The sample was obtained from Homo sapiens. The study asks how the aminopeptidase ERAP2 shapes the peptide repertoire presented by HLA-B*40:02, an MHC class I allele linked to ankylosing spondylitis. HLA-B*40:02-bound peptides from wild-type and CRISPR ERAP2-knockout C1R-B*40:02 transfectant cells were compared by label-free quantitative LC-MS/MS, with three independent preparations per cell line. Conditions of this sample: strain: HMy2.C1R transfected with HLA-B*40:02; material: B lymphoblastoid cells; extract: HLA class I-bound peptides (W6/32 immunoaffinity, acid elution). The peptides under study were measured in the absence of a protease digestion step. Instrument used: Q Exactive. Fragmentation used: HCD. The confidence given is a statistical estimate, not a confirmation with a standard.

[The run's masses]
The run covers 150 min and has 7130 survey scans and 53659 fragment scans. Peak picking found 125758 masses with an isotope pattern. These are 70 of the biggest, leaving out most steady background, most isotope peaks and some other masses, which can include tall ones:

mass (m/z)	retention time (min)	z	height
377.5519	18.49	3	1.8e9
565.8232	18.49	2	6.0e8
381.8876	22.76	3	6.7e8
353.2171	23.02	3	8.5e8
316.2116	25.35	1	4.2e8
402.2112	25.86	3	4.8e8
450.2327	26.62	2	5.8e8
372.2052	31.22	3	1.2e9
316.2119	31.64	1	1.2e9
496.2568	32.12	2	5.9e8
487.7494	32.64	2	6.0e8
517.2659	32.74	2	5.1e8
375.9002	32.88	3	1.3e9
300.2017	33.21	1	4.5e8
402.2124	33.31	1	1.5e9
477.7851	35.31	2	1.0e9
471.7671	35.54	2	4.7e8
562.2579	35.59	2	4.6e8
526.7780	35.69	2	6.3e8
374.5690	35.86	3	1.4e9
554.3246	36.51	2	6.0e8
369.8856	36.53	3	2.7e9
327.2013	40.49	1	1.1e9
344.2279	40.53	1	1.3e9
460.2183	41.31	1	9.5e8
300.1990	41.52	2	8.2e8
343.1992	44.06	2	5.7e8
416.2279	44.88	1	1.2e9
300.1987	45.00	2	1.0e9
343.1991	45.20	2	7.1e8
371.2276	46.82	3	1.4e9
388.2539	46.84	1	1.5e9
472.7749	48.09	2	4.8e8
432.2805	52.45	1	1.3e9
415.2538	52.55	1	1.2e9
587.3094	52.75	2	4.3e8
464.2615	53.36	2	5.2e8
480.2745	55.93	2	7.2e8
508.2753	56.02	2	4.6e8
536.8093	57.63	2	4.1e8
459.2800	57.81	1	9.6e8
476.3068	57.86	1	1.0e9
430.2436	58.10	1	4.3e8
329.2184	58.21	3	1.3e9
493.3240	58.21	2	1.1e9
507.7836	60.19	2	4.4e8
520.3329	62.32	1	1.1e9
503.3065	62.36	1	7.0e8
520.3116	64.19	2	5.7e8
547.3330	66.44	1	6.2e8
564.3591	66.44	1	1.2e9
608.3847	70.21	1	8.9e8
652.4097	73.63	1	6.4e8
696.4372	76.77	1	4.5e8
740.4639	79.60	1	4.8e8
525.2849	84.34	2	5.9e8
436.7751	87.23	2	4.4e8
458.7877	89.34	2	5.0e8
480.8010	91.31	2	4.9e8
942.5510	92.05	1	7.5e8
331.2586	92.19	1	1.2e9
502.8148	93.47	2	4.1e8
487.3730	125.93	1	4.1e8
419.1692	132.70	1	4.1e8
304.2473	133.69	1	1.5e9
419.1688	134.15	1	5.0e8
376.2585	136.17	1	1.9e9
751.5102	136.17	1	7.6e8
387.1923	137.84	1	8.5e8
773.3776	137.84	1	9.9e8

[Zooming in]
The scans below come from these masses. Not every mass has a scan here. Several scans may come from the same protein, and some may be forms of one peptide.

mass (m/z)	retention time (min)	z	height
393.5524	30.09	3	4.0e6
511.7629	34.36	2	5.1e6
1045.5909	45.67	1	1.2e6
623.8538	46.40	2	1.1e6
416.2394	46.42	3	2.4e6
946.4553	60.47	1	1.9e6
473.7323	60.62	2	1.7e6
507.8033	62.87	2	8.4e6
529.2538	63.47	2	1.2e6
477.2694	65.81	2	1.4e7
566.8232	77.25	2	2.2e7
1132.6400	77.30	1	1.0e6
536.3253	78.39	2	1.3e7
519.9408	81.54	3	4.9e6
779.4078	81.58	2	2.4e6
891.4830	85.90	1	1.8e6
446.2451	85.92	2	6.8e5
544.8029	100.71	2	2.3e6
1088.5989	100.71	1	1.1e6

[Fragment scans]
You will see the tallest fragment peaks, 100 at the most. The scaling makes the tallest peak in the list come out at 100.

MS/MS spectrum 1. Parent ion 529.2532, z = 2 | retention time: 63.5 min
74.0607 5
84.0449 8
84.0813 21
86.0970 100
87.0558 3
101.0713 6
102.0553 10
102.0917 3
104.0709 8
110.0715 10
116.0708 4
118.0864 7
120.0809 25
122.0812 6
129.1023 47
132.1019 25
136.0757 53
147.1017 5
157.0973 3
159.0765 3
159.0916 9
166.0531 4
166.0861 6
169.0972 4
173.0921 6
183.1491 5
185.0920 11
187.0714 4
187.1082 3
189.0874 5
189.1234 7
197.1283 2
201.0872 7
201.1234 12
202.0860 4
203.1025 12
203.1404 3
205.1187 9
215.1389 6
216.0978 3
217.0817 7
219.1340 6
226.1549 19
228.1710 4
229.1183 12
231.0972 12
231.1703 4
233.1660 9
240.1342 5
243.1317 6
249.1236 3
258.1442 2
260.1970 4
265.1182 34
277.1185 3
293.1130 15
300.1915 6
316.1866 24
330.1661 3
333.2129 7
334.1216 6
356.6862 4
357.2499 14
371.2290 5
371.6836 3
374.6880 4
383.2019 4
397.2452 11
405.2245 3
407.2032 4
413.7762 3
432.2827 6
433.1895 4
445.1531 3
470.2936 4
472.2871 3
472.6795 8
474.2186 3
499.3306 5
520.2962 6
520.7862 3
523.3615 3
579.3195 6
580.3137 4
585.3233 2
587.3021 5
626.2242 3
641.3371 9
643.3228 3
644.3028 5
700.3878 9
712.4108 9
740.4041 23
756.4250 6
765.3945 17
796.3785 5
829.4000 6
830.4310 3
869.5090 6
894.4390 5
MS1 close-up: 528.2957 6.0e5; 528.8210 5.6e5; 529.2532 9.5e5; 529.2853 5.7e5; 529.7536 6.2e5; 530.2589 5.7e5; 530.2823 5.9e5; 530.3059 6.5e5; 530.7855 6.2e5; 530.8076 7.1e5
Peptide matches:
1. YEWM(+15.99)VKSV | 99%
Labelled peaks: 136.0757 (imm(Y)), 265.1182 (a2+), 316.1866 (y3-NH3+), 84.0813 (imm(K-NH3)), 765.3945 (y6+), 293.1130 (b2+), 102.0553 (imm(E)), 205.1187 (y2+), 159.0916 (imm(W)), 84.0449 (imm(E-H2O)), 333.2129 (y3+), 118.0864 (y1+), 579.3195 (y5+), 432.2827 (y4+), 894.4390 (y7+), 433.1895 (internal-WM(+15.99)V), 383.2019 (y6++), 374.6880 (y6-NH3++), 626.2242 (b4+), 187.1082 (y2-H2O+)

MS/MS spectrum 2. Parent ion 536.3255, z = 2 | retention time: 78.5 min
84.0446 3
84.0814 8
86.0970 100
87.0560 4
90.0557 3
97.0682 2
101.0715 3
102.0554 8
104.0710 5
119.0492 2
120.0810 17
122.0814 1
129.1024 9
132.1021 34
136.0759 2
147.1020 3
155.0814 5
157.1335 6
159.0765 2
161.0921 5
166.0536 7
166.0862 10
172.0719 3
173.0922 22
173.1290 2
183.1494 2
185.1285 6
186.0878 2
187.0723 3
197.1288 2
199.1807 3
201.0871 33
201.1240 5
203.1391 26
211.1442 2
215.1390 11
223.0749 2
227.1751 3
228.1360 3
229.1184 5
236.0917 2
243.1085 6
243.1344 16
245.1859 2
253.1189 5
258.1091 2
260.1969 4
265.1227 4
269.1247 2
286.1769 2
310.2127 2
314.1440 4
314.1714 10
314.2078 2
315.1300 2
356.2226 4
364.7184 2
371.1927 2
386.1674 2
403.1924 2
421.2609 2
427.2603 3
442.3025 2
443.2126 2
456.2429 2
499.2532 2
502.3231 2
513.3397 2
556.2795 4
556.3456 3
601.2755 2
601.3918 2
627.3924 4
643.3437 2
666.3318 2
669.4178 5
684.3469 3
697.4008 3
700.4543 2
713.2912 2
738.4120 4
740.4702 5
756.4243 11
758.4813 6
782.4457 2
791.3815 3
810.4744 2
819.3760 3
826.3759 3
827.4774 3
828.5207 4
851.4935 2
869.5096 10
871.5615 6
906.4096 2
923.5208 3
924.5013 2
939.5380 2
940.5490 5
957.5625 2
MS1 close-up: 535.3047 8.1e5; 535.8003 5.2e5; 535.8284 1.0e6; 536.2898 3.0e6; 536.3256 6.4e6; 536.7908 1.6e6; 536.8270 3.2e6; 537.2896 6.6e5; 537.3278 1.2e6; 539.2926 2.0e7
Peptide matches:
1. AEINKSLLAL | 99%
Labelled peaks: 86.0970 (imm(L/I)), 132.1021 (y1+), 201.0871 (b2+), 203.1391 (y2+), 173.0922 (a2+), 243.1344 (internal-EI), 756.4243 (b7+), 215.1390 (internal-EI-CO), 869.5096 (b8+), 314.1714 (b3+), 102.0554 (imm(E)), 84.0814 (imm(K-NH3)), 758.4813 (y7+), 871.5615 (y8+), 185.1285 (y2-H2O+), 940.5490 (b9+), 740.4702 (y7-H2O+), 201.1240 (internal-SL), 738.4120 (b7-H2O+), 87.0560 (imm(N)), 923.5208 (b9-NH3+), 227.1751 (internal-LL), 84.0446 (imm(E-H2O)), 228.1360 (internal-IN), 199.1807 (internal-LL-CO), 442.3025 (internal-KSLL), 851.4935 (b8-H2O+), 314.2078 (y6-NH3++), 286.1769 (a3+), 643.3437 (b6+), 173.1290 (internal-SL-CO)

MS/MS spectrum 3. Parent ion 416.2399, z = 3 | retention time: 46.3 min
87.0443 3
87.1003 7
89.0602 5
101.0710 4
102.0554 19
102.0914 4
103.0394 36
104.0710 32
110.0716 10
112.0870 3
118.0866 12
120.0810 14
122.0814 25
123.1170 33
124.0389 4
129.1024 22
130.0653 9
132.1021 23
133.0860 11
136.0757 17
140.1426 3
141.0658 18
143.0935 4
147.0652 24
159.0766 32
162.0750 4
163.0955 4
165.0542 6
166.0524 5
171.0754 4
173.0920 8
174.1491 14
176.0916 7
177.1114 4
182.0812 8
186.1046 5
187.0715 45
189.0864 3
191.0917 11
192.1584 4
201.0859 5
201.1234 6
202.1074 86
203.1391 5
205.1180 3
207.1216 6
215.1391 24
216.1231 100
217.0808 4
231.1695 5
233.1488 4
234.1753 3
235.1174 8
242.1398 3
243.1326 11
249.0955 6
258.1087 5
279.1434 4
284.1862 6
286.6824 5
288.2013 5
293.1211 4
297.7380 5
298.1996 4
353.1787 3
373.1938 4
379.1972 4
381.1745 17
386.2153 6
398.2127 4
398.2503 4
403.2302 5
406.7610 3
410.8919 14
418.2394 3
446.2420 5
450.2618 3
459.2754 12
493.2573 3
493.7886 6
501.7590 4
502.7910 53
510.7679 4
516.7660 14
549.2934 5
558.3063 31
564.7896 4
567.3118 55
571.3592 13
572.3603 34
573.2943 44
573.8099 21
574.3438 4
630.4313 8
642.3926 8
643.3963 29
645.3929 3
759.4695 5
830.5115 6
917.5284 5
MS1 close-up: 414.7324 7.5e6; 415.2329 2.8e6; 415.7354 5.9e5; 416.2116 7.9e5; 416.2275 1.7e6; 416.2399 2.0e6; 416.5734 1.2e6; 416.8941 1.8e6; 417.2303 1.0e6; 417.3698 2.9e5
Peptide matches:
1. IESSAEKRLTL | 99%
Labelled peaks: 567.3118 (y10++), 502.7910 (y9++), 558.3063 (b10++), 215.1391 (a2+), 132.1021 (y1+), 102.0554 (imm(E)), 459.2754 (y8++), 243.1326 (b2+), 630.4313 (y5+), 493.7886 (y9-H2O++), 830.5115 (y7+), 759.4695 (y6+), 373.1938 (b7++), 233.1488 (y2+), 112.0870 (imm(R-NH3))

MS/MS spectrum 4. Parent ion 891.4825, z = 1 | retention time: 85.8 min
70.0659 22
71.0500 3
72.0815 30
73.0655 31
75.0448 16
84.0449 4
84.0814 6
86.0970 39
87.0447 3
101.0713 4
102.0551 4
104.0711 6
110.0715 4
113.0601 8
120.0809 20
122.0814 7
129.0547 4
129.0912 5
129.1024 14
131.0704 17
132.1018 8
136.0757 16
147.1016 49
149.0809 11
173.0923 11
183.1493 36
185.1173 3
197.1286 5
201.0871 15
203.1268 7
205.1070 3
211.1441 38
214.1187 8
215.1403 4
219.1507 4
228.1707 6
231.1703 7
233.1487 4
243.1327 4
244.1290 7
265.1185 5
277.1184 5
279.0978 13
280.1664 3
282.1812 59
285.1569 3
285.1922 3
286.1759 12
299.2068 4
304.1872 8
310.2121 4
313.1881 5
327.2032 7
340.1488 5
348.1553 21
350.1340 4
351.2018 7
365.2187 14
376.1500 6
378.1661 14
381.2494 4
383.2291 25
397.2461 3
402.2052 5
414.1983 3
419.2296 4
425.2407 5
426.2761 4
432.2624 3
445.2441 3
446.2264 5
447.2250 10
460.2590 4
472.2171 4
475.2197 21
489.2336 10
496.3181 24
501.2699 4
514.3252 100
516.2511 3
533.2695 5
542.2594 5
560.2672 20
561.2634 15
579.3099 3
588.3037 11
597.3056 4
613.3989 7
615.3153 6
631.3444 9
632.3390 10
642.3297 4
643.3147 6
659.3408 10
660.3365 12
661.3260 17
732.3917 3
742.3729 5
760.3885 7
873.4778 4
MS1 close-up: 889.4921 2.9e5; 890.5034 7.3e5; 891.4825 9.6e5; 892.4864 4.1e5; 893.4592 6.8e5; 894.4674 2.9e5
Peptide matches:
1. YDVPIATL | 99%
Labelled peaks: 514.3252 (y5+), 282.1812 (internal-PIA), 86.0970 (imm(L/I)), 72.0815 (imm(V)), 383.2291 (internal-PIAT), 496.3181 (y5-H2O+), 70.0659 (imm(P)), 475.2197 (b4+), 136.0757 (imm(Y)), 378.1661 (b3+), 279.0978 (b2+), 286.1759 (y3-H2O+), 588.3037 (b5+), 659.3408 (b6+), 631.3444 (a6+), 304.1872 (y3+), 132.1018 (y1+), 613.3989 (y6+), 760.3885 (b7+), 425.2407 (internal-DVPI), 742.3729 (b7-H2O+), 873.4778 (precursor-H2O+), 233.1487 (y2+), 310.2121 (internal-VPI), 381.2494 (internal-VPIA), 215.1403 (y2-H2O+), 732.3917 (a7+)
Looks chimeric with: AEFVGGVLV (1+, m/z 890.50): 201.0871 (b2+), 231.1703 (y2+), 348.1553 (b3+), 447.2250 (b4+), 561.2634 (b6+), 660.3365 (b7+)

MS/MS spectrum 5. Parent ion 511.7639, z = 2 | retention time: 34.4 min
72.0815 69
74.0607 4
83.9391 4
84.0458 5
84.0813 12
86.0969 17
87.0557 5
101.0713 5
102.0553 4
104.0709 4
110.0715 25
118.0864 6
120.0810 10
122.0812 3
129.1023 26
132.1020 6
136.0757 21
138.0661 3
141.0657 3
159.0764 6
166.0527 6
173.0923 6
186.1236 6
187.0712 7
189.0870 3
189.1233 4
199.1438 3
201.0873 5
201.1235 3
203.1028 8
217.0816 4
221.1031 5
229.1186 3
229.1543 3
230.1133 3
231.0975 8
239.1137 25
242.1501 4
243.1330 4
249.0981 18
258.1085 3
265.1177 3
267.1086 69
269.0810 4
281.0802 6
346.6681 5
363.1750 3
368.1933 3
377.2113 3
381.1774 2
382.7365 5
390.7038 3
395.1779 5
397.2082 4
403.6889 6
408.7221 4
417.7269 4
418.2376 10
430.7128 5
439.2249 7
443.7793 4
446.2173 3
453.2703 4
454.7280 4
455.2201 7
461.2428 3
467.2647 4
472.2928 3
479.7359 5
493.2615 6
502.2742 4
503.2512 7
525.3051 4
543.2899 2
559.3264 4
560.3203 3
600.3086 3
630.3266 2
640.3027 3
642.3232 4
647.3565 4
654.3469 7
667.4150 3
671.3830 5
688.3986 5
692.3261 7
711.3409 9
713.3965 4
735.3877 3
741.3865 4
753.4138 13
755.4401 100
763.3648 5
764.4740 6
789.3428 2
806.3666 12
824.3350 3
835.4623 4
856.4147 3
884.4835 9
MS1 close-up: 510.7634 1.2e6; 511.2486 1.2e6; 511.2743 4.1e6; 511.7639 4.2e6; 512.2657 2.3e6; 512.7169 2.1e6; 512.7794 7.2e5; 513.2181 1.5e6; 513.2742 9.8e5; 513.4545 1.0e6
Peptide matches:
1. TEKSVM(+15.99)NVV | 98%
Labelled peaks: 72.0815 (imm(V)), 84.0813 (imm(K-NH3)), 806.3666 (b7+), 231.0975 (b2+), 203.1028 (a2+), 692.3261 (b6+), 503.2512 (precursor-NH3++), 118.0864 (y1+), 403.6889 (b7++), 87.0557 (imm(N)), 84.0458 (imm(E-H2O)), 346.6681 (b6++), 395.1779 (b7-NH3++), 102.0553 (imm(E)), 74.0607 (a1+), 461.2428 (y8++), 199.1438 (y2-H2O+), 446.2173 (b4+), 789.3428 (b7-NH3+)

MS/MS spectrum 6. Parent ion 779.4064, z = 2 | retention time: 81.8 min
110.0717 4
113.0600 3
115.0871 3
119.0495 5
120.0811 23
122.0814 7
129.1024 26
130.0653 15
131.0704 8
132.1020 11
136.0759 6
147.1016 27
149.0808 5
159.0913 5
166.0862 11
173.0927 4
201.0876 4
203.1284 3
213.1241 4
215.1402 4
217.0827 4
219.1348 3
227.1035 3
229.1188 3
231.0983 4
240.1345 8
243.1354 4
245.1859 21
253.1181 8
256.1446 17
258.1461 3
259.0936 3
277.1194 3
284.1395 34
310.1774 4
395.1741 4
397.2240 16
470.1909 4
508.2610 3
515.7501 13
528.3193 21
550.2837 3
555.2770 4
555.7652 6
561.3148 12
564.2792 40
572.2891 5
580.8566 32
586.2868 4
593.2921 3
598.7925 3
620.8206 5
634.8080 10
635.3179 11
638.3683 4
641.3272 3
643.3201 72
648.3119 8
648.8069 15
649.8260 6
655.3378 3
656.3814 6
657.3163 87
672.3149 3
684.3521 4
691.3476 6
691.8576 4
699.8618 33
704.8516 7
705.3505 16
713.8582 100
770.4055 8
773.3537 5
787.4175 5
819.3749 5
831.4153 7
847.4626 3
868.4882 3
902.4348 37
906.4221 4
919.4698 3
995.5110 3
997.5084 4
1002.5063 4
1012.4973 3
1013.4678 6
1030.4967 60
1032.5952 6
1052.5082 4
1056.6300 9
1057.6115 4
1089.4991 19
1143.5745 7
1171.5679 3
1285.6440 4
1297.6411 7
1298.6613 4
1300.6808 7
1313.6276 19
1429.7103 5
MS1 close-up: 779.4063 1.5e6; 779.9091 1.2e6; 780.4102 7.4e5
Peptide matches:
1. KEFRPEDQPWLL | 99%
Labelled peaks: 713.8582 (b11++), 657.3163 (b10++), 1030.4967 (b8+), 564.2792 (b9++), 902.4348 (b7+), 284.1395 (internal-PW), 120.0811 (imm(F)), 528.3193 (y4+), 245.1859 (y2+), 1313.6276 (b10+), 256.1446 (internal-PW-CO), 705.3505 (b11-NH3++), 397.2240 (internal-PWL), 648.8069 (b10-NH3++), 515.7501 (b8++), 561.3148 (b4+), 132.1020 (y1+), 770.4055 (precursor-H2O++), 240.1345 (b2-H2O+), 648.3119 (b10-H2O++), 704.8516 (b11-H2O++), 1300.6808 (y10+), 555.7652 (b9-NH3++), 1013.4678 (b8-NH3+), 656.3814 (y5+), 1429.7103 (y11+), 159.0913 (imm(W)), 787.4175 (b6+), 997.5084 (y8+), 1002.5063 (a8+), 555.2770 (b9-H2O++), 470.1909 (internal-PEDQ), 277.1194 (internal-EF), 227.1035 (internal-PE), 258.1461 (b2+), 1012.4973 (b8-H2O+)

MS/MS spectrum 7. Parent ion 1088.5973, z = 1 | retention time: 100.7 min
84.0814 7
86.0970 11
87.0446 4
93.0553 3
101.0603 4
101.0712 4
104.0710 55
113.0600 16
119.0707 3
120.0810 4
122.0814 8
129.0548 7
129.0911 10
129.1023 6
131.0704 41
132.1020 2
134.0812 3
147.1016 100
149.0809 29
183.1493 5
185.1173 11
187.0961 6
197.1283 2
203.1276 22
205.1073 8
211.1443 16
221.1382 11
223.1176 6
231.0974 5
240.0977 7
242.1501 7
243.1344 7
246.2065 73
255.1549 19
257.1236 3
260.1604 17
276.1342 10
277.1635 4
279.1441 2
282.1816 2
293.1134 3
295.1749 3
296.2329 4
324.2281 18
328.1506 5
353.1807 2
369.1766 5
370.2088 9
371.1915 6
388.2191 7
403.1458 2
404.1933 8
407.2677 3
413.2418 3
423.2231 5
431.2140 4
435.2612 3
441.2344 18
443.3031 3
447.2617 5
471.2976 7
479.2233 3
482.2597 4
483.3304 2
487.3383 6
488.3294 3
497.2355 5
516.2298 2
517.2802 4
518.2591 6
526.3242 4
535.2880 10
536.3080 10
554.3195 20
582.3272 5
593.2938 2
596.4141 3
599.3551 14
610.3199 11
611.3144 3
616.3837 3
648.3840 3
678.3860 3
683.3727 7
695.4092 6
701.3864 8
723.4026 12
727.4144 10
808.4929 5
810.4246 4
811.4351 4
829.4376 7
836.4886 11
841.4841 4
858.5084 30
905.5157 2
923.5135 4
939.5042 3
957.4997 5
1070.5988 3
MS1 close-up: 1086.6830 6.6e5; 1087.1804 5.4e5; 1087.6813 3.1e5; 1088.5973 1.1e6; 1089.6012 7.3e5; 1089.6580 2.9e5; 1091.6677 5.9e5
Peptide matches:
1. TEPLIFQQL | 99%
Labelled peaks: 858.5084 (y7+), 554.3195 (b5+), 324.2281 (internal-PLI), 441.2344 (b4+), 260.1604 (y2+), 599.3551 (internal-PLIFQ), 86.0970 (imm(L/I)), 535.2880 (y4+), 536.3080 (b5-H2O+), 727.4144 (internal-PLIFQQ), 370.2088 (y3-H2O+), 404.1933 (internal-FQQ), 701.3864 (b6+), 829.4376 (b7+), 471.2976 (internal-PLIF), 683.3727 (b6-H2O+), 388.2191 (y3+), 242.1501 (y2-H2O+), 518.2591 (y4-NH3+), 231.0974 (b2+), 423.2231 (b4-H2O+), 328.1506 (b3+), 957.4997 (b8+), 841.4841 (y7-NH3+), 526.3242 (a5+), 101.0712 (imm(Q)), 120.0810 (imm(F)), 517.2802 (y4-H2O+), 811.4351 (b7-H2O+), 413.2418 (a4+), 132.1020 (y1+)

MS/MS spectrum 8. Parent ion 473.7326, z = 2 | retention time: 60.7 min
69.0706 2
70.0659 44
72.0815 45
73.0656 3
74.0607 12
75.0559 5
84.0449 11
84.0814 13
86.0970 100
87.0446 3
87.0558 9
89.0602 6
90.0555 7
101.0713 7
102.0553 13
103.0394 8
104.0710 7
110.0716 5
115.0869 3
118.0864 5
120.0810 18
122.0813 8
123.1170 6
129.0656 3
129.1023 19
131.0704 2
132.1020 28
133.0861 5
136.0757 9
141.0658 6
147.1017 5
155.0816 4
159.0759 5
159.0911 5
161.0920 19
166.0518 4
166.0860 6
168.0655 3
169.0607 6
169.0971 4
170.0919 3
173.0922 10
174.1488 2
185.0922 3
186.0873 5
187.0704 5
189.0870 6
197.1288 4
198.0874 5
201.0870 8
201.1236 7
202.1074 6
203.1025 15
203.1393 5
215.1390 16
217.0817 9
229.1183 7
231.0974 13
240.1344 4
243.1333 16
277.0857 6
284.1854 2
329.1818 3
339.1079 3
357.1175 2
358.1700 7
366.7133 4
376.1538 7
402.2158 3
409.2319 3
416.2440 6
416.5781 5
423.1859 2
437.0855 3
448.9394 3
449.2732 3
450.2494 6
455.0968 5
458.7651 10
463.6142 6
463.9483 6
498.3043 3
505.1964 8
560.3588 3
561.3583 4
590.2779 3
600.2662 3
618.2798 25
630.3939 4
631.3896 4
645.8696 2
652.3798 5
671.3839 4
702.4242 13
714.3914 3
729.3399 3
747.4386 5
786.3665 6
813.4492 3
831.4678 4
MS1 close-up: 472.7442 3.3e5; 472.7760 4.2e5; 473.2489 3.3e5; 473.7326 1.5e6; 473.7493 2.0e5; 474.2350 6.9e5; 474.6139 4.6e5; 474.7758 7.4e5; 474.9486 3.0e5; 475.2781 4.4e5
Peptide matches:
1. M(+15.99)EVELPAAA | 98%
Labelled peaks: 86.0970 (imm(L/I)), 72.0815 (imm(V)), 70.0659 (imm(P)), 618.2798 (b5+), 161.0920 (y2+), 102.0553 (imm(E)), 84.0449 (imm(E-H2O)), 505.1964 (b4+), 90.0555 (y1+), 376.1538 (b3+), 277.0857 (b2+), 786.3665 (b7+), 240.1344 (internal-PAA), 329.1818 (y4+), 600.2662 (b5-H2O+)

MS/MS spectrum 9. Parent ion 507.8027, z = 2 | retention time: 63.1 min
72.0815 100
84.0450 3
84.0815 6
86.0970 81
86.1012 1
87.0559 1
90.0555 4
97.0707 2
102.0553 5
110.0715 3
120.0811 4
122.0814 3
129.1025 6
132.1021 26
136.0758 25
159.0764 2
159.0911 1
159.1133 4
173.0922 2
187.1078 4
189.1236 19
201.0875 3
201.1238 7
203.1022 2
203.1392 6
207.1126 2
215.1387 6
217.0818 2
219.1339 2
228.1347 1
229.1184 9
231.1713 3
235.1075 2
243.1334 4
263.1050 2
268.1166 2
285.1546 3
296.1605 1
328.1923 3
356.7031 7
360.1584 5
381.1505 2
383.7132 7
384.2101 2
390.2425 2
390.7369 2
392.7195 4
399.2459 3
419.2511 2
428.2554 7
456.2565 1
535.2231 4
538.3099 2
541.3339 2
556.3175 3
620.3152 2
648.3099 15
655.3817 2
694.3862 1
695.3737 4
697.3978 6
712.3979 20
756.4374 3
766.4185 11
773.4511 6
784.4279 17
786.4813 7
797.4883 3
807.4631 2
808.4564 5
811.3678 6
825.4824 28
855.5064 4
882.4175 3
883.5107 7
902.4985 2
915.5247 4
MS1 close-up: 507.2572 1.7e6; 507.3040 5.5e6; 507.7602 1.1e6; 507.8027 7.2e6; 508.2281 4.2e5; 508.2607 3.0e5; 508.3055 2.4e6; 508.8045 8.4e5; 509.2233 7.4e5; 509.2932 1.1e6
Peptide matches:
1. VEARLQSVL | 99%
Labelled peaks: 72.0815 (imm(V)), 86.0970 (imm(L/I)), 132.1021 (y1+), 784.4279 (b7+), 766.4185 (b7-H2O+), 229.1184 (b2+), 201.1238 (a2+), 883.5107 (b8+), 786.4813 (y7+), 428.2554 (y4-H2O+), 383.7132 (b7-H2O++), 697.3978 (b6+), 102.0553 (imm(E)), 855.5064 (a8+), 392.7195 (b7++), 159.1133 (internal-SV-CO), 187.1078 (internal-SV), 915.5247 (y8+), 84.0450 (imm(E-H2O)), 231.1713 (y2+), 201.0875 (internal-EA), 756.4374 (a7+), 541.3339 (y5-H2O+), 384.2101 (b7-NH3++), 173.0922 (internal-EA-CO), 456.2565 (b4+)

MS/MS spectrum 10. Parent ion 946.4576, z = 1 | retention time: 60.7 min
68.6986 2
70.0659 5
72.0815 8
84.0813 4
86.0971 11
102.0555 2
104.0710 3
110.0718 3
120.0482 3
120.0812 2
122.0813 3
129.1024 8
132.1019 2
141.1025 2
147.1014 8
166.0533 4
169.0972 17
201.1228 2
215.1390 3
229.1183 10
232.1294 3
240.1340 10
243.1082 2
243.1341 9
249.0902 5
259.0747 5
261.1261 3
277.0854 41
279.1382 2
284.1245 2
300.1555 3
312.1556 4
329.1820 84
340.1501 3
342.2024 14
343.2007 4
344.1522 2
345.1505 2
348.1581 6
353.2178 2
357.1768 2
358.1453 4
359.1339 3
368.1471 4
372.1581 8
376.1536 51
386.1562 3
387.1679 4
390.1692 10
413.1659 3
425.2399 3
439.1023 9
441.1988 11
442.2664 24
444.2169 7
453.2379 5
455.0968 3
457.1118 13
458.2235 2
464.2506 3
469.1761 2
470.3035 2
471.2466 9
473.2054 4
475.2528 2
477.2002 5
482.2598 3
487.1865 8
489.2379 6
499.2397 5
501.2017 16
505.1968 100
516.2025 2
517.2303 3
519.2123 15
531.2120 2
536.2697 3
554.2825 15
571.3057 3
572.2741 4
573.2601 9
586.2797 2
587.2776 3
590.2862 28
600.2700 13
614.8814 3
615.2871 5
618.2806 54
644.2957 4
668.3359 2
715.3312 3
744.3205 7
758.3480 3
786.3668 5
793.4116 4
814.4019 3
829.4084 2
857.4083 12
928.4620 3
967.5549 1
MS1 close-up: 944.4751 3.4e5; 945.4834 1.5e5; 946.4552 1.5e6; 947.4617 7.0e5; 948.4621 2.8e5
Same neutral mass as scan 8, at another charge and at about the same time. Shared peaks include scan 8's b2+, b3+, b4+, b5+, b7+ and y4+.
Peptide matches:
1. M(+15.99)EVELPAAA | 99%
Labelled peaks: 505.1968 (b4+), 329.1820 (y4+), 618.2806 (b5+), 376.1536 (b3+), 277.0854 (b2+), 590.2862 (a5+), 442.2664 (y5+), 169.0972 (internal-PA), 554.2825 (b5-CH4SO+), 342.2024 (internal-VEL), 600.2700 (b5-H2O+), 857.4083 (b8+), 86.0971 (imm(L/I)), 441.1988 (b4-CH4SO+), 240.1340 (internal-PAA), 229.1183 (internal-EV), 243.1341 (internal-EL), 471.2466 (internal-EVEL), 487.1865 (b4-H2O+), 72.0815 (imm(V)), 348.1581 (a3+), 70.0659 (imm(P)), 786.3668 (b7+), 477.2002 (a4+), 249.0902 (a2+), 312.1556 (b3-CH4SO+), 793.4116 (b8-CH4SO+), 715.3312 (b6+), 215.1390 (internal-EL-CO), 120.0482 (a1+), 571.3057 (y6+), 232.1294 (y3+), 829.4084 (a8+), 141.1025 (internal-PA-CO), 201.1228 (internal-EV-CO), 102.0555 (imm(E)), 353.2178 (internal-LPAA)

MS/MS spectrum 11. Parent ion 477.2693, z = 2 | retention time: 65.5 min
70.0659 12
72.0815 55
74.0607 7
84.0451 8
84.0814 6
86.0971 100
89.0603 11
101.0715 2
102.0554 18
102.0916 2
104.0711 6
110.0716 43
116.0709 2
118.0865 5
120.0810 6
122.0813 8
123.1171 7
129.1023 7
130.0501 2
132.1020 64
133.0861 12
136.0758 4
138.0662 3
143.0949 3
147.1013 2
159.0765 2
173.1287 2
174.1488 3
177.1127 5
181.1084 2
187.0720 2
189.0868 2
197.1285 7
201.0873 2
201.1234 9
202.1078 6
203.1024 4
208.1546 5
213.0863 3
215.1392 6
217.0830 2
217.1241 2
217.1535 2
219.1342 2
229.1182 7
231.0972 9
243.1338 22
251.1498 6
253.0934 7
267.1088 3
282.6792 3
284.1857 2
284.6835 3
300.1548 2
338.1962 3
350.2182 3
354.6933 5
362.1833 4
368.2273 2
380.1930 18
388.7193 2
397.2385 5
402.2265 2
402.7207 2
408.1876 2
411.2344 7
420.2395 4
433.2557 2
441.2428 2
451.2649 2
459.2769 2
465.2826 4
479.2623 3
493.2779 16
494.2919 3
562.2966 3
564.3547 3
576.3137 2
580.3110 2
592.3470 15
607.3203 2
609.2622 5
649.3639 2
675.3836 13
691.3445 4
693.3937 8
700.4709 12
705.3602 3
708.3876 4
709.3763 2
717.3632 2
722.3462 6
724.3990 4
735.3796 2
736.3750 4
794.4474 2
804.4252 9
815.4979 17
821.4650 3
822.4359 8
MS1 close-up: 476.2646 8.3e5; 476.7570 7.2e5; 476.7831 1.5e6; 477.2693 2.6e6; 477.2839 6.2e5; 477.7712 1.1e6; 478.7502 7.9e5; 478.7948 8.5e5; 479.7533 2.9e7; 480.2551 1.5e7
Peptide matches:
1. HELISLEI | 90%
Labelled peaks: 86.0971 (imm(L/I)), 132.1020 (y1+), 110.0716 (imm(H)), 243.1338 (y2-H2O+), 102.0554 (imm(E)), 380.1930 (b3+), 493.2779 (b4+), 675.3836 (b6-H2O+), 804.4252 (b7-H2O+), 201.1234 (internal-IS), 84.0451 (imm(E-H2O)), 822.4359 (b7+), 693.3937 (b6+), 465.2826 (a4+), 362.1833 (b3-H2O+), 267.1088 (b2+), 562.2966 (b5-H2O+), 338.1962 (b6-H2O++), 580.3110 (b5+), 173.1287 (internal-IS-CO), 402.7207 (b7-H2O++)

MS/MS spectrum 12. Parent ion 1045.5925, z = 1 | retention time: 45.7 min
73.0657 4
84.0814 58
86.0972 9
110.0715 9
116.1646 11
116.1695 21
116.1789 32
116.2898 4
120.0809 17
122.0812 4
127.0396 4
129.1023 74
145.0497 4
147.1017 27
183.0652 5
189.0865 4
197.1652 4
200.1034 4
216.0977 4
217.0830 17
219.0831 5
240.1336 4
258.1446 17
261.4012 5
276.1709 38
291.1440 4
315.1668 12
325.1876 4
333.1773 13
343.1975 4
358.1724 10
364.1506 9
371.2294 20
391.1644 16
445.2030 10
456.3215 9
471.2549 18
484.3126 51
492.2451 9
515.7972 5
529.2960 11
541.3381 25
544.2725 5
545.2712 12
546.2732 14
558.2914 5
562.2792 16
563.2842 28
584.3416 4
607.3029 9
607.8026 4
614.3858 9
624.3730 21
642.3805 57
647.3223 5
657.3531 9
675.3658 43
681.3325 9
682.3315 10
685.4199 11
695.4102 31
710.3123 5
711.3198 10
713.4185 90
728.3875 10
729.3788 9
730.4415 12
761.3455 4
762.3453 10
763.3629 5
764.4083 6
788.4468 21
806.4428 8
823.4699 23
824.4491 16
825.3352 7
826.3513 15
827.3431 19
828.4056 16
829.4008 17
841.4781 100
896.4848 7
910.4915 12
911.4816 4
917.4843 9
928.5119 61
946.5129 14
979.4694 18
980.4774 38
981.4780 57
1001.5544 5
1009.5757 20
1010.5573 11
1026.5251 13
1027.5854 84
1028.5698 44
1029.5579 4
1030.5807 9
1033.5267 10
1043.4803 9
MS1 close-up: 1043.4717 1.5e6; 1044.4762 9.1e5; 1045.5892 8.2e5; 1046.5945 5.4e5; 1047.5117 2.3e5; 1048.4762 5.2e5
Peptide matches:
1. KEILGTAQSV | 99%
Labelled peaks: 841.4781 (b8+), 713.4185 (b7+), 1027.5854 (precursor-H2O+), 928.5119 (b9+), 84.0814 (imm(K-NH3)), 642.3805 (b6+), 484.3126 (b4+), 1028.5698 (precursor-NH3+), 675.3658 (y7+), 695.4102 (b7-H2O+), 541.3381 (b5+), 823.4699 (b8-H2O+), 624.3730 (b6-H2O+), 788.4468 (y8+), 371.2294 (b3+), 258.1446 (b2+), 562.2792 (y6+), 824.4491 (b8-NH3+), 333.1773 (y3+), 910.4915 (b9-H2O+), 315.1668 (y3-H2O+), 685.4199 (a7+), 358.1724 (internal-GTAQ), 614.3858 (a6+), 86.0972 (imm(L/I)), 917.4843 (y9+), 657.3531 (y7-H2O+), 544.2725 (y6-H2O+), 343.1975 (internal-LGTA), 911.4816 (b9-NH3+), 200.1034 (internal-AQ), 216.0977 (internal-QS)

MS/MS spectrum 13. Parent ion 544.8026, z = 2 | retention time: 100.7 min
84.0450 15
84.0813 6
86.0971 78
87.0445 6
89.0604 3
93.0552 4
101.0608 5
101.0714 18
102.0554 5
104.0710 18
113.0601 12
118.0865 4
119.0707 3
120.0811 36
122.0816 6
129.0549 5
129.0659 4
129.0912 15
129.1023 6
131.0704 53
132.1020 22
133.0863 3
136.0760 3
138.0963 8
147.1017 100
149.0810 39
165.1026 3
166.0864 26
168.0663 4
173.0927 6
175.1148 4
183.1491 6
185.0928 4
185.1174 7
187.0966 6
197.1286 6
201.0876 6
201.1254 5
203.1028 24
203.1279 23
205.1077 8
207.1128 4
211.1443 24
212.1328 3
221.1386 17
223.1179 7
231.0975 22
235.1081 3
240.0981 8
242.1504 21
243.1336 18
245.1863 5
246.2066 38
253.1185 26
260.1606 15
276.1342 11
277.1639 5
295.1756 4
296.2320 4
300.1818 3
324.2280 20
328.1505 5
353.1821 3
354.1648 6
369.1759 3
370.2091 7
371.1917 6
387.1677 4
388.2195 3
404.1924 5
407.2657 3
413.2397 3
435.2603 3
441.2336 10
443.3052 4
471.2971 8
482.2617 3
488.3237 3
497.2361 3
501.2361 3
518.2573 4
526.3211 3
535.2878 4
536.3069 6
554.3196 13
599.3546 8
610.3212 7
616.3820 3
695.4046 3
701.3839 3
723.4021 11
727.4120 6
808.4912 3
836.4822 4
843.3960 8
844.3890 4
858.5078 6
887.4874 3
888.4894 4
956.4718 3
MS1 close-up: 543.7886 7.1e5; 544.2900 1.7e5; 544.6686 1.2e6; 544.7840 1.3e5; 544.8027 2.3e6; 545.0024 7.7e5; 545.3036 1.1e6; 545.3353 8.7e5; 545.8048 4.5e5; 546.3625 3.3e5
The same neutral mass as scan 7, in a different charge state and at about the same time. The peaks in common include that scan's b4+, b5+, b6+, y1+, y2+, y3+, y4+ and y7+.
Peptide matches:
1. TEPLIFQQL | 99%
Labelled peaks: 86.0971 (imm(L/I)), 120.0811 (imm(F)), 203.1028 (a2+), 231.0975 (b2+), 132.1020 (y1+), 242.1504 (y2-H2O+), 324.2280 (internal-PLI), 101.0714 (imm(Q)), 243.1336 (y2-NH3+), 84.0450 (imm(E-H2O)), 260.1606 (y2+), 554.3196 (b5+), 441.2336 (b4+), 599.3546 (internal-PLIFQ), 471.2971 (internal-PLIF), 370.2091 (y3-H2O+), 371.1917 (y3-NH3+), 536.3069 (b5-H2O+), 727.4120 (internal-PLIFQQ), 858.5078 (y7+), 404.1924 (internal-FQQ), 102.0554 (imm(E)), 328.1505 (b3+), 535.2878 (y4+), 518.2573 (y4-NH3+), 388.2195 (y3+), 701.3839 (b6+), 526.3211 (a5+), 413.2397 (a4+)

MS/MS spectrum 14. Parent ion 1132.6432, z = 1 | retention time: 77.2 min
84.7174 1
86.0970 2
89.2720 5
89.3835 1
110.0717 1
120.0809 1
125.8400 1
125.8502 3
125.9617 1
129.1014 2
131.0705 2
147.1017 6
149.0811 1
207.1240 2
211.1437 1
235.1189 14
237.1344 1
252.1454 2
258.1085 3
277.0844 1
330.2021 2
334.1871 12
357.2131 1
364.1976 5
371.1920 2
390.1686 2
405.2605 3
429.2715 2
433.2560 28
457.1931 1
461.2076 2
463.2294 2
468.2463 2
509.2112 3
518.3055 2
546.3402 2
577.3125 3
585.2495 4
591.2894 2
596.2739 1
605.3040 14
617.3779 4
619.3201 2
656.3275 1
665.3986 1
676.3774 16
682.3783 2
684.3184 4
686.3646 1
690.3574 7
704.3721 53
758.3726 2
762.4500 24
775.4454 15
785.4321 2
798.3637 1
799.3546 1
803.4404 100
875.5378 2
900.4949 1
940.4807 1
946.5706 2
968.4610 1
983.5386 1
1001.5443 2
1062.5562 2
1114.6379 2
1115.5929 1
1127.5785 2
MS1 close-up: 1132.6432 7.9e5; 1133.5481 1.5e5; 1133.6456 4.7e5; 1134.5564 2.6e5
Peptide matches:
1. GEALPHVVPTL | 90%
Labelled peaks: 803.4404 (b8+), 704.3721 (b7+), 433.2560 (internal-PHVV), 762.4500 (y7+), 676.3774 (a7+), 775.4454 (a8+), 235.1189 (internal-PH), 605.3040 (b6+), 334.1871 (internal-PHV), 577.3125 (a6+), 258.1085 (b3+), 429.2715 (y4+), 330.2021 (y3+), 946.5706 (y9+), 785.4321 (b8-H2O+), 86.0970 (imm(L/I)), 1001.5443 (b10+), 207.1240 (internal-PH-CO), 468.2463 (b5+), 371.1920 (b4+), 875.5378 (y8+), 665.3986 (y6+), 900.4949 (b9+), 211.1437 (internal-LP), 110.0717 (imm(H)), 686.3646 (b7-H2O+), 983.5386 (b10-H2O+), 237.1344 (internal-HV)

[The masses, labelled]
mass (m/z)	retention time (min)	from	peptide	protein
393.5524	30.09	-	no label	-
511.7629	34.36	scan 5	TEKSVM(+15.99)NVV	MX2
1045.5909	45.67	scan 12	KEILGTAQSV	RPL12
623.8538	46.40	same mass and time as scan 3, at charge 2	IESSAEKRLTL	FOXO1
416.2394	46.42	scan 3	IESSAEKRLTL	FOXO1
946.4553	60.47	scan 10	M(+15.99)EVELPAAA	KIF2C
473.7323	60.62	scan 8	M(+15.99)EVELPAAA	KIF2C
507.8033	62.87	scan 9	VEARLQSVL	DCTN2
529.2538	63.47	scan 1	YEWM(+15.99)VKSV	FOXO1
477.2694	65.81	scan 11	HELISLEI	MX2
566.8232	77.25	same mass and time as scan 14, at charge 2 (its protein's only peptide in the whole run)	GEALPHVVPTL	DNAAF5 (rests on one peptide)
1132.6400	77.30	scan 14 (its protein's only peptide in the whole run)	GEALPHVVPTL	DNAAF5 (rests on one peptide)
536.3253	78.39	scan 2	AEINKSLLAL	KIF2C (or a close relative)
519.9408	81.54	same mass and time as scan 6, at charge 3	KEFRPEDQPWLL	GTF2F1
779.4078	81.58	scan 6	KEFRPEDQPWLL	GTF2F1
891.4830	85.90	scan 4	YDVPIATL	POLD1
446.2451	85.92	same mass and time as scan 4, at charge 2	YDVPIATL	POLD1
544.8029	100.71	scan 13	TEPLIFQQL	POLD1
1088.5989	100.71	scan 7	TEPLIFQQL	POLD1

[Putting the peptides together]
- Scans 1 and 3: 2 peptides of Forkhead box protein O1 (FOXO1, Q12778). These scans cover residues 173-183 and 187-194 of its 655 residues.
- Scans 2, 8 and 10: 2 peptides of Kinesin-like protein KIF2C (KIF2C, Q99661). These scans cover residues 129-137 and 514-523 of its 725 residues. 1 of the peptides could also come from a close relative.
- Scans 4, 7 and 13: 2 peptides of DNA polymerase delta catalytic subunit (POLD1, P28340). These scans cover residues 91-99 and 594-601 of its 1107 residues.
- Scans 5 and 11: 2 peptides of Interferon-induced GTP-binding protein Mx2 (MX2, P20592). These scans cover residues 206-213 and 303-311 of its 715 residues.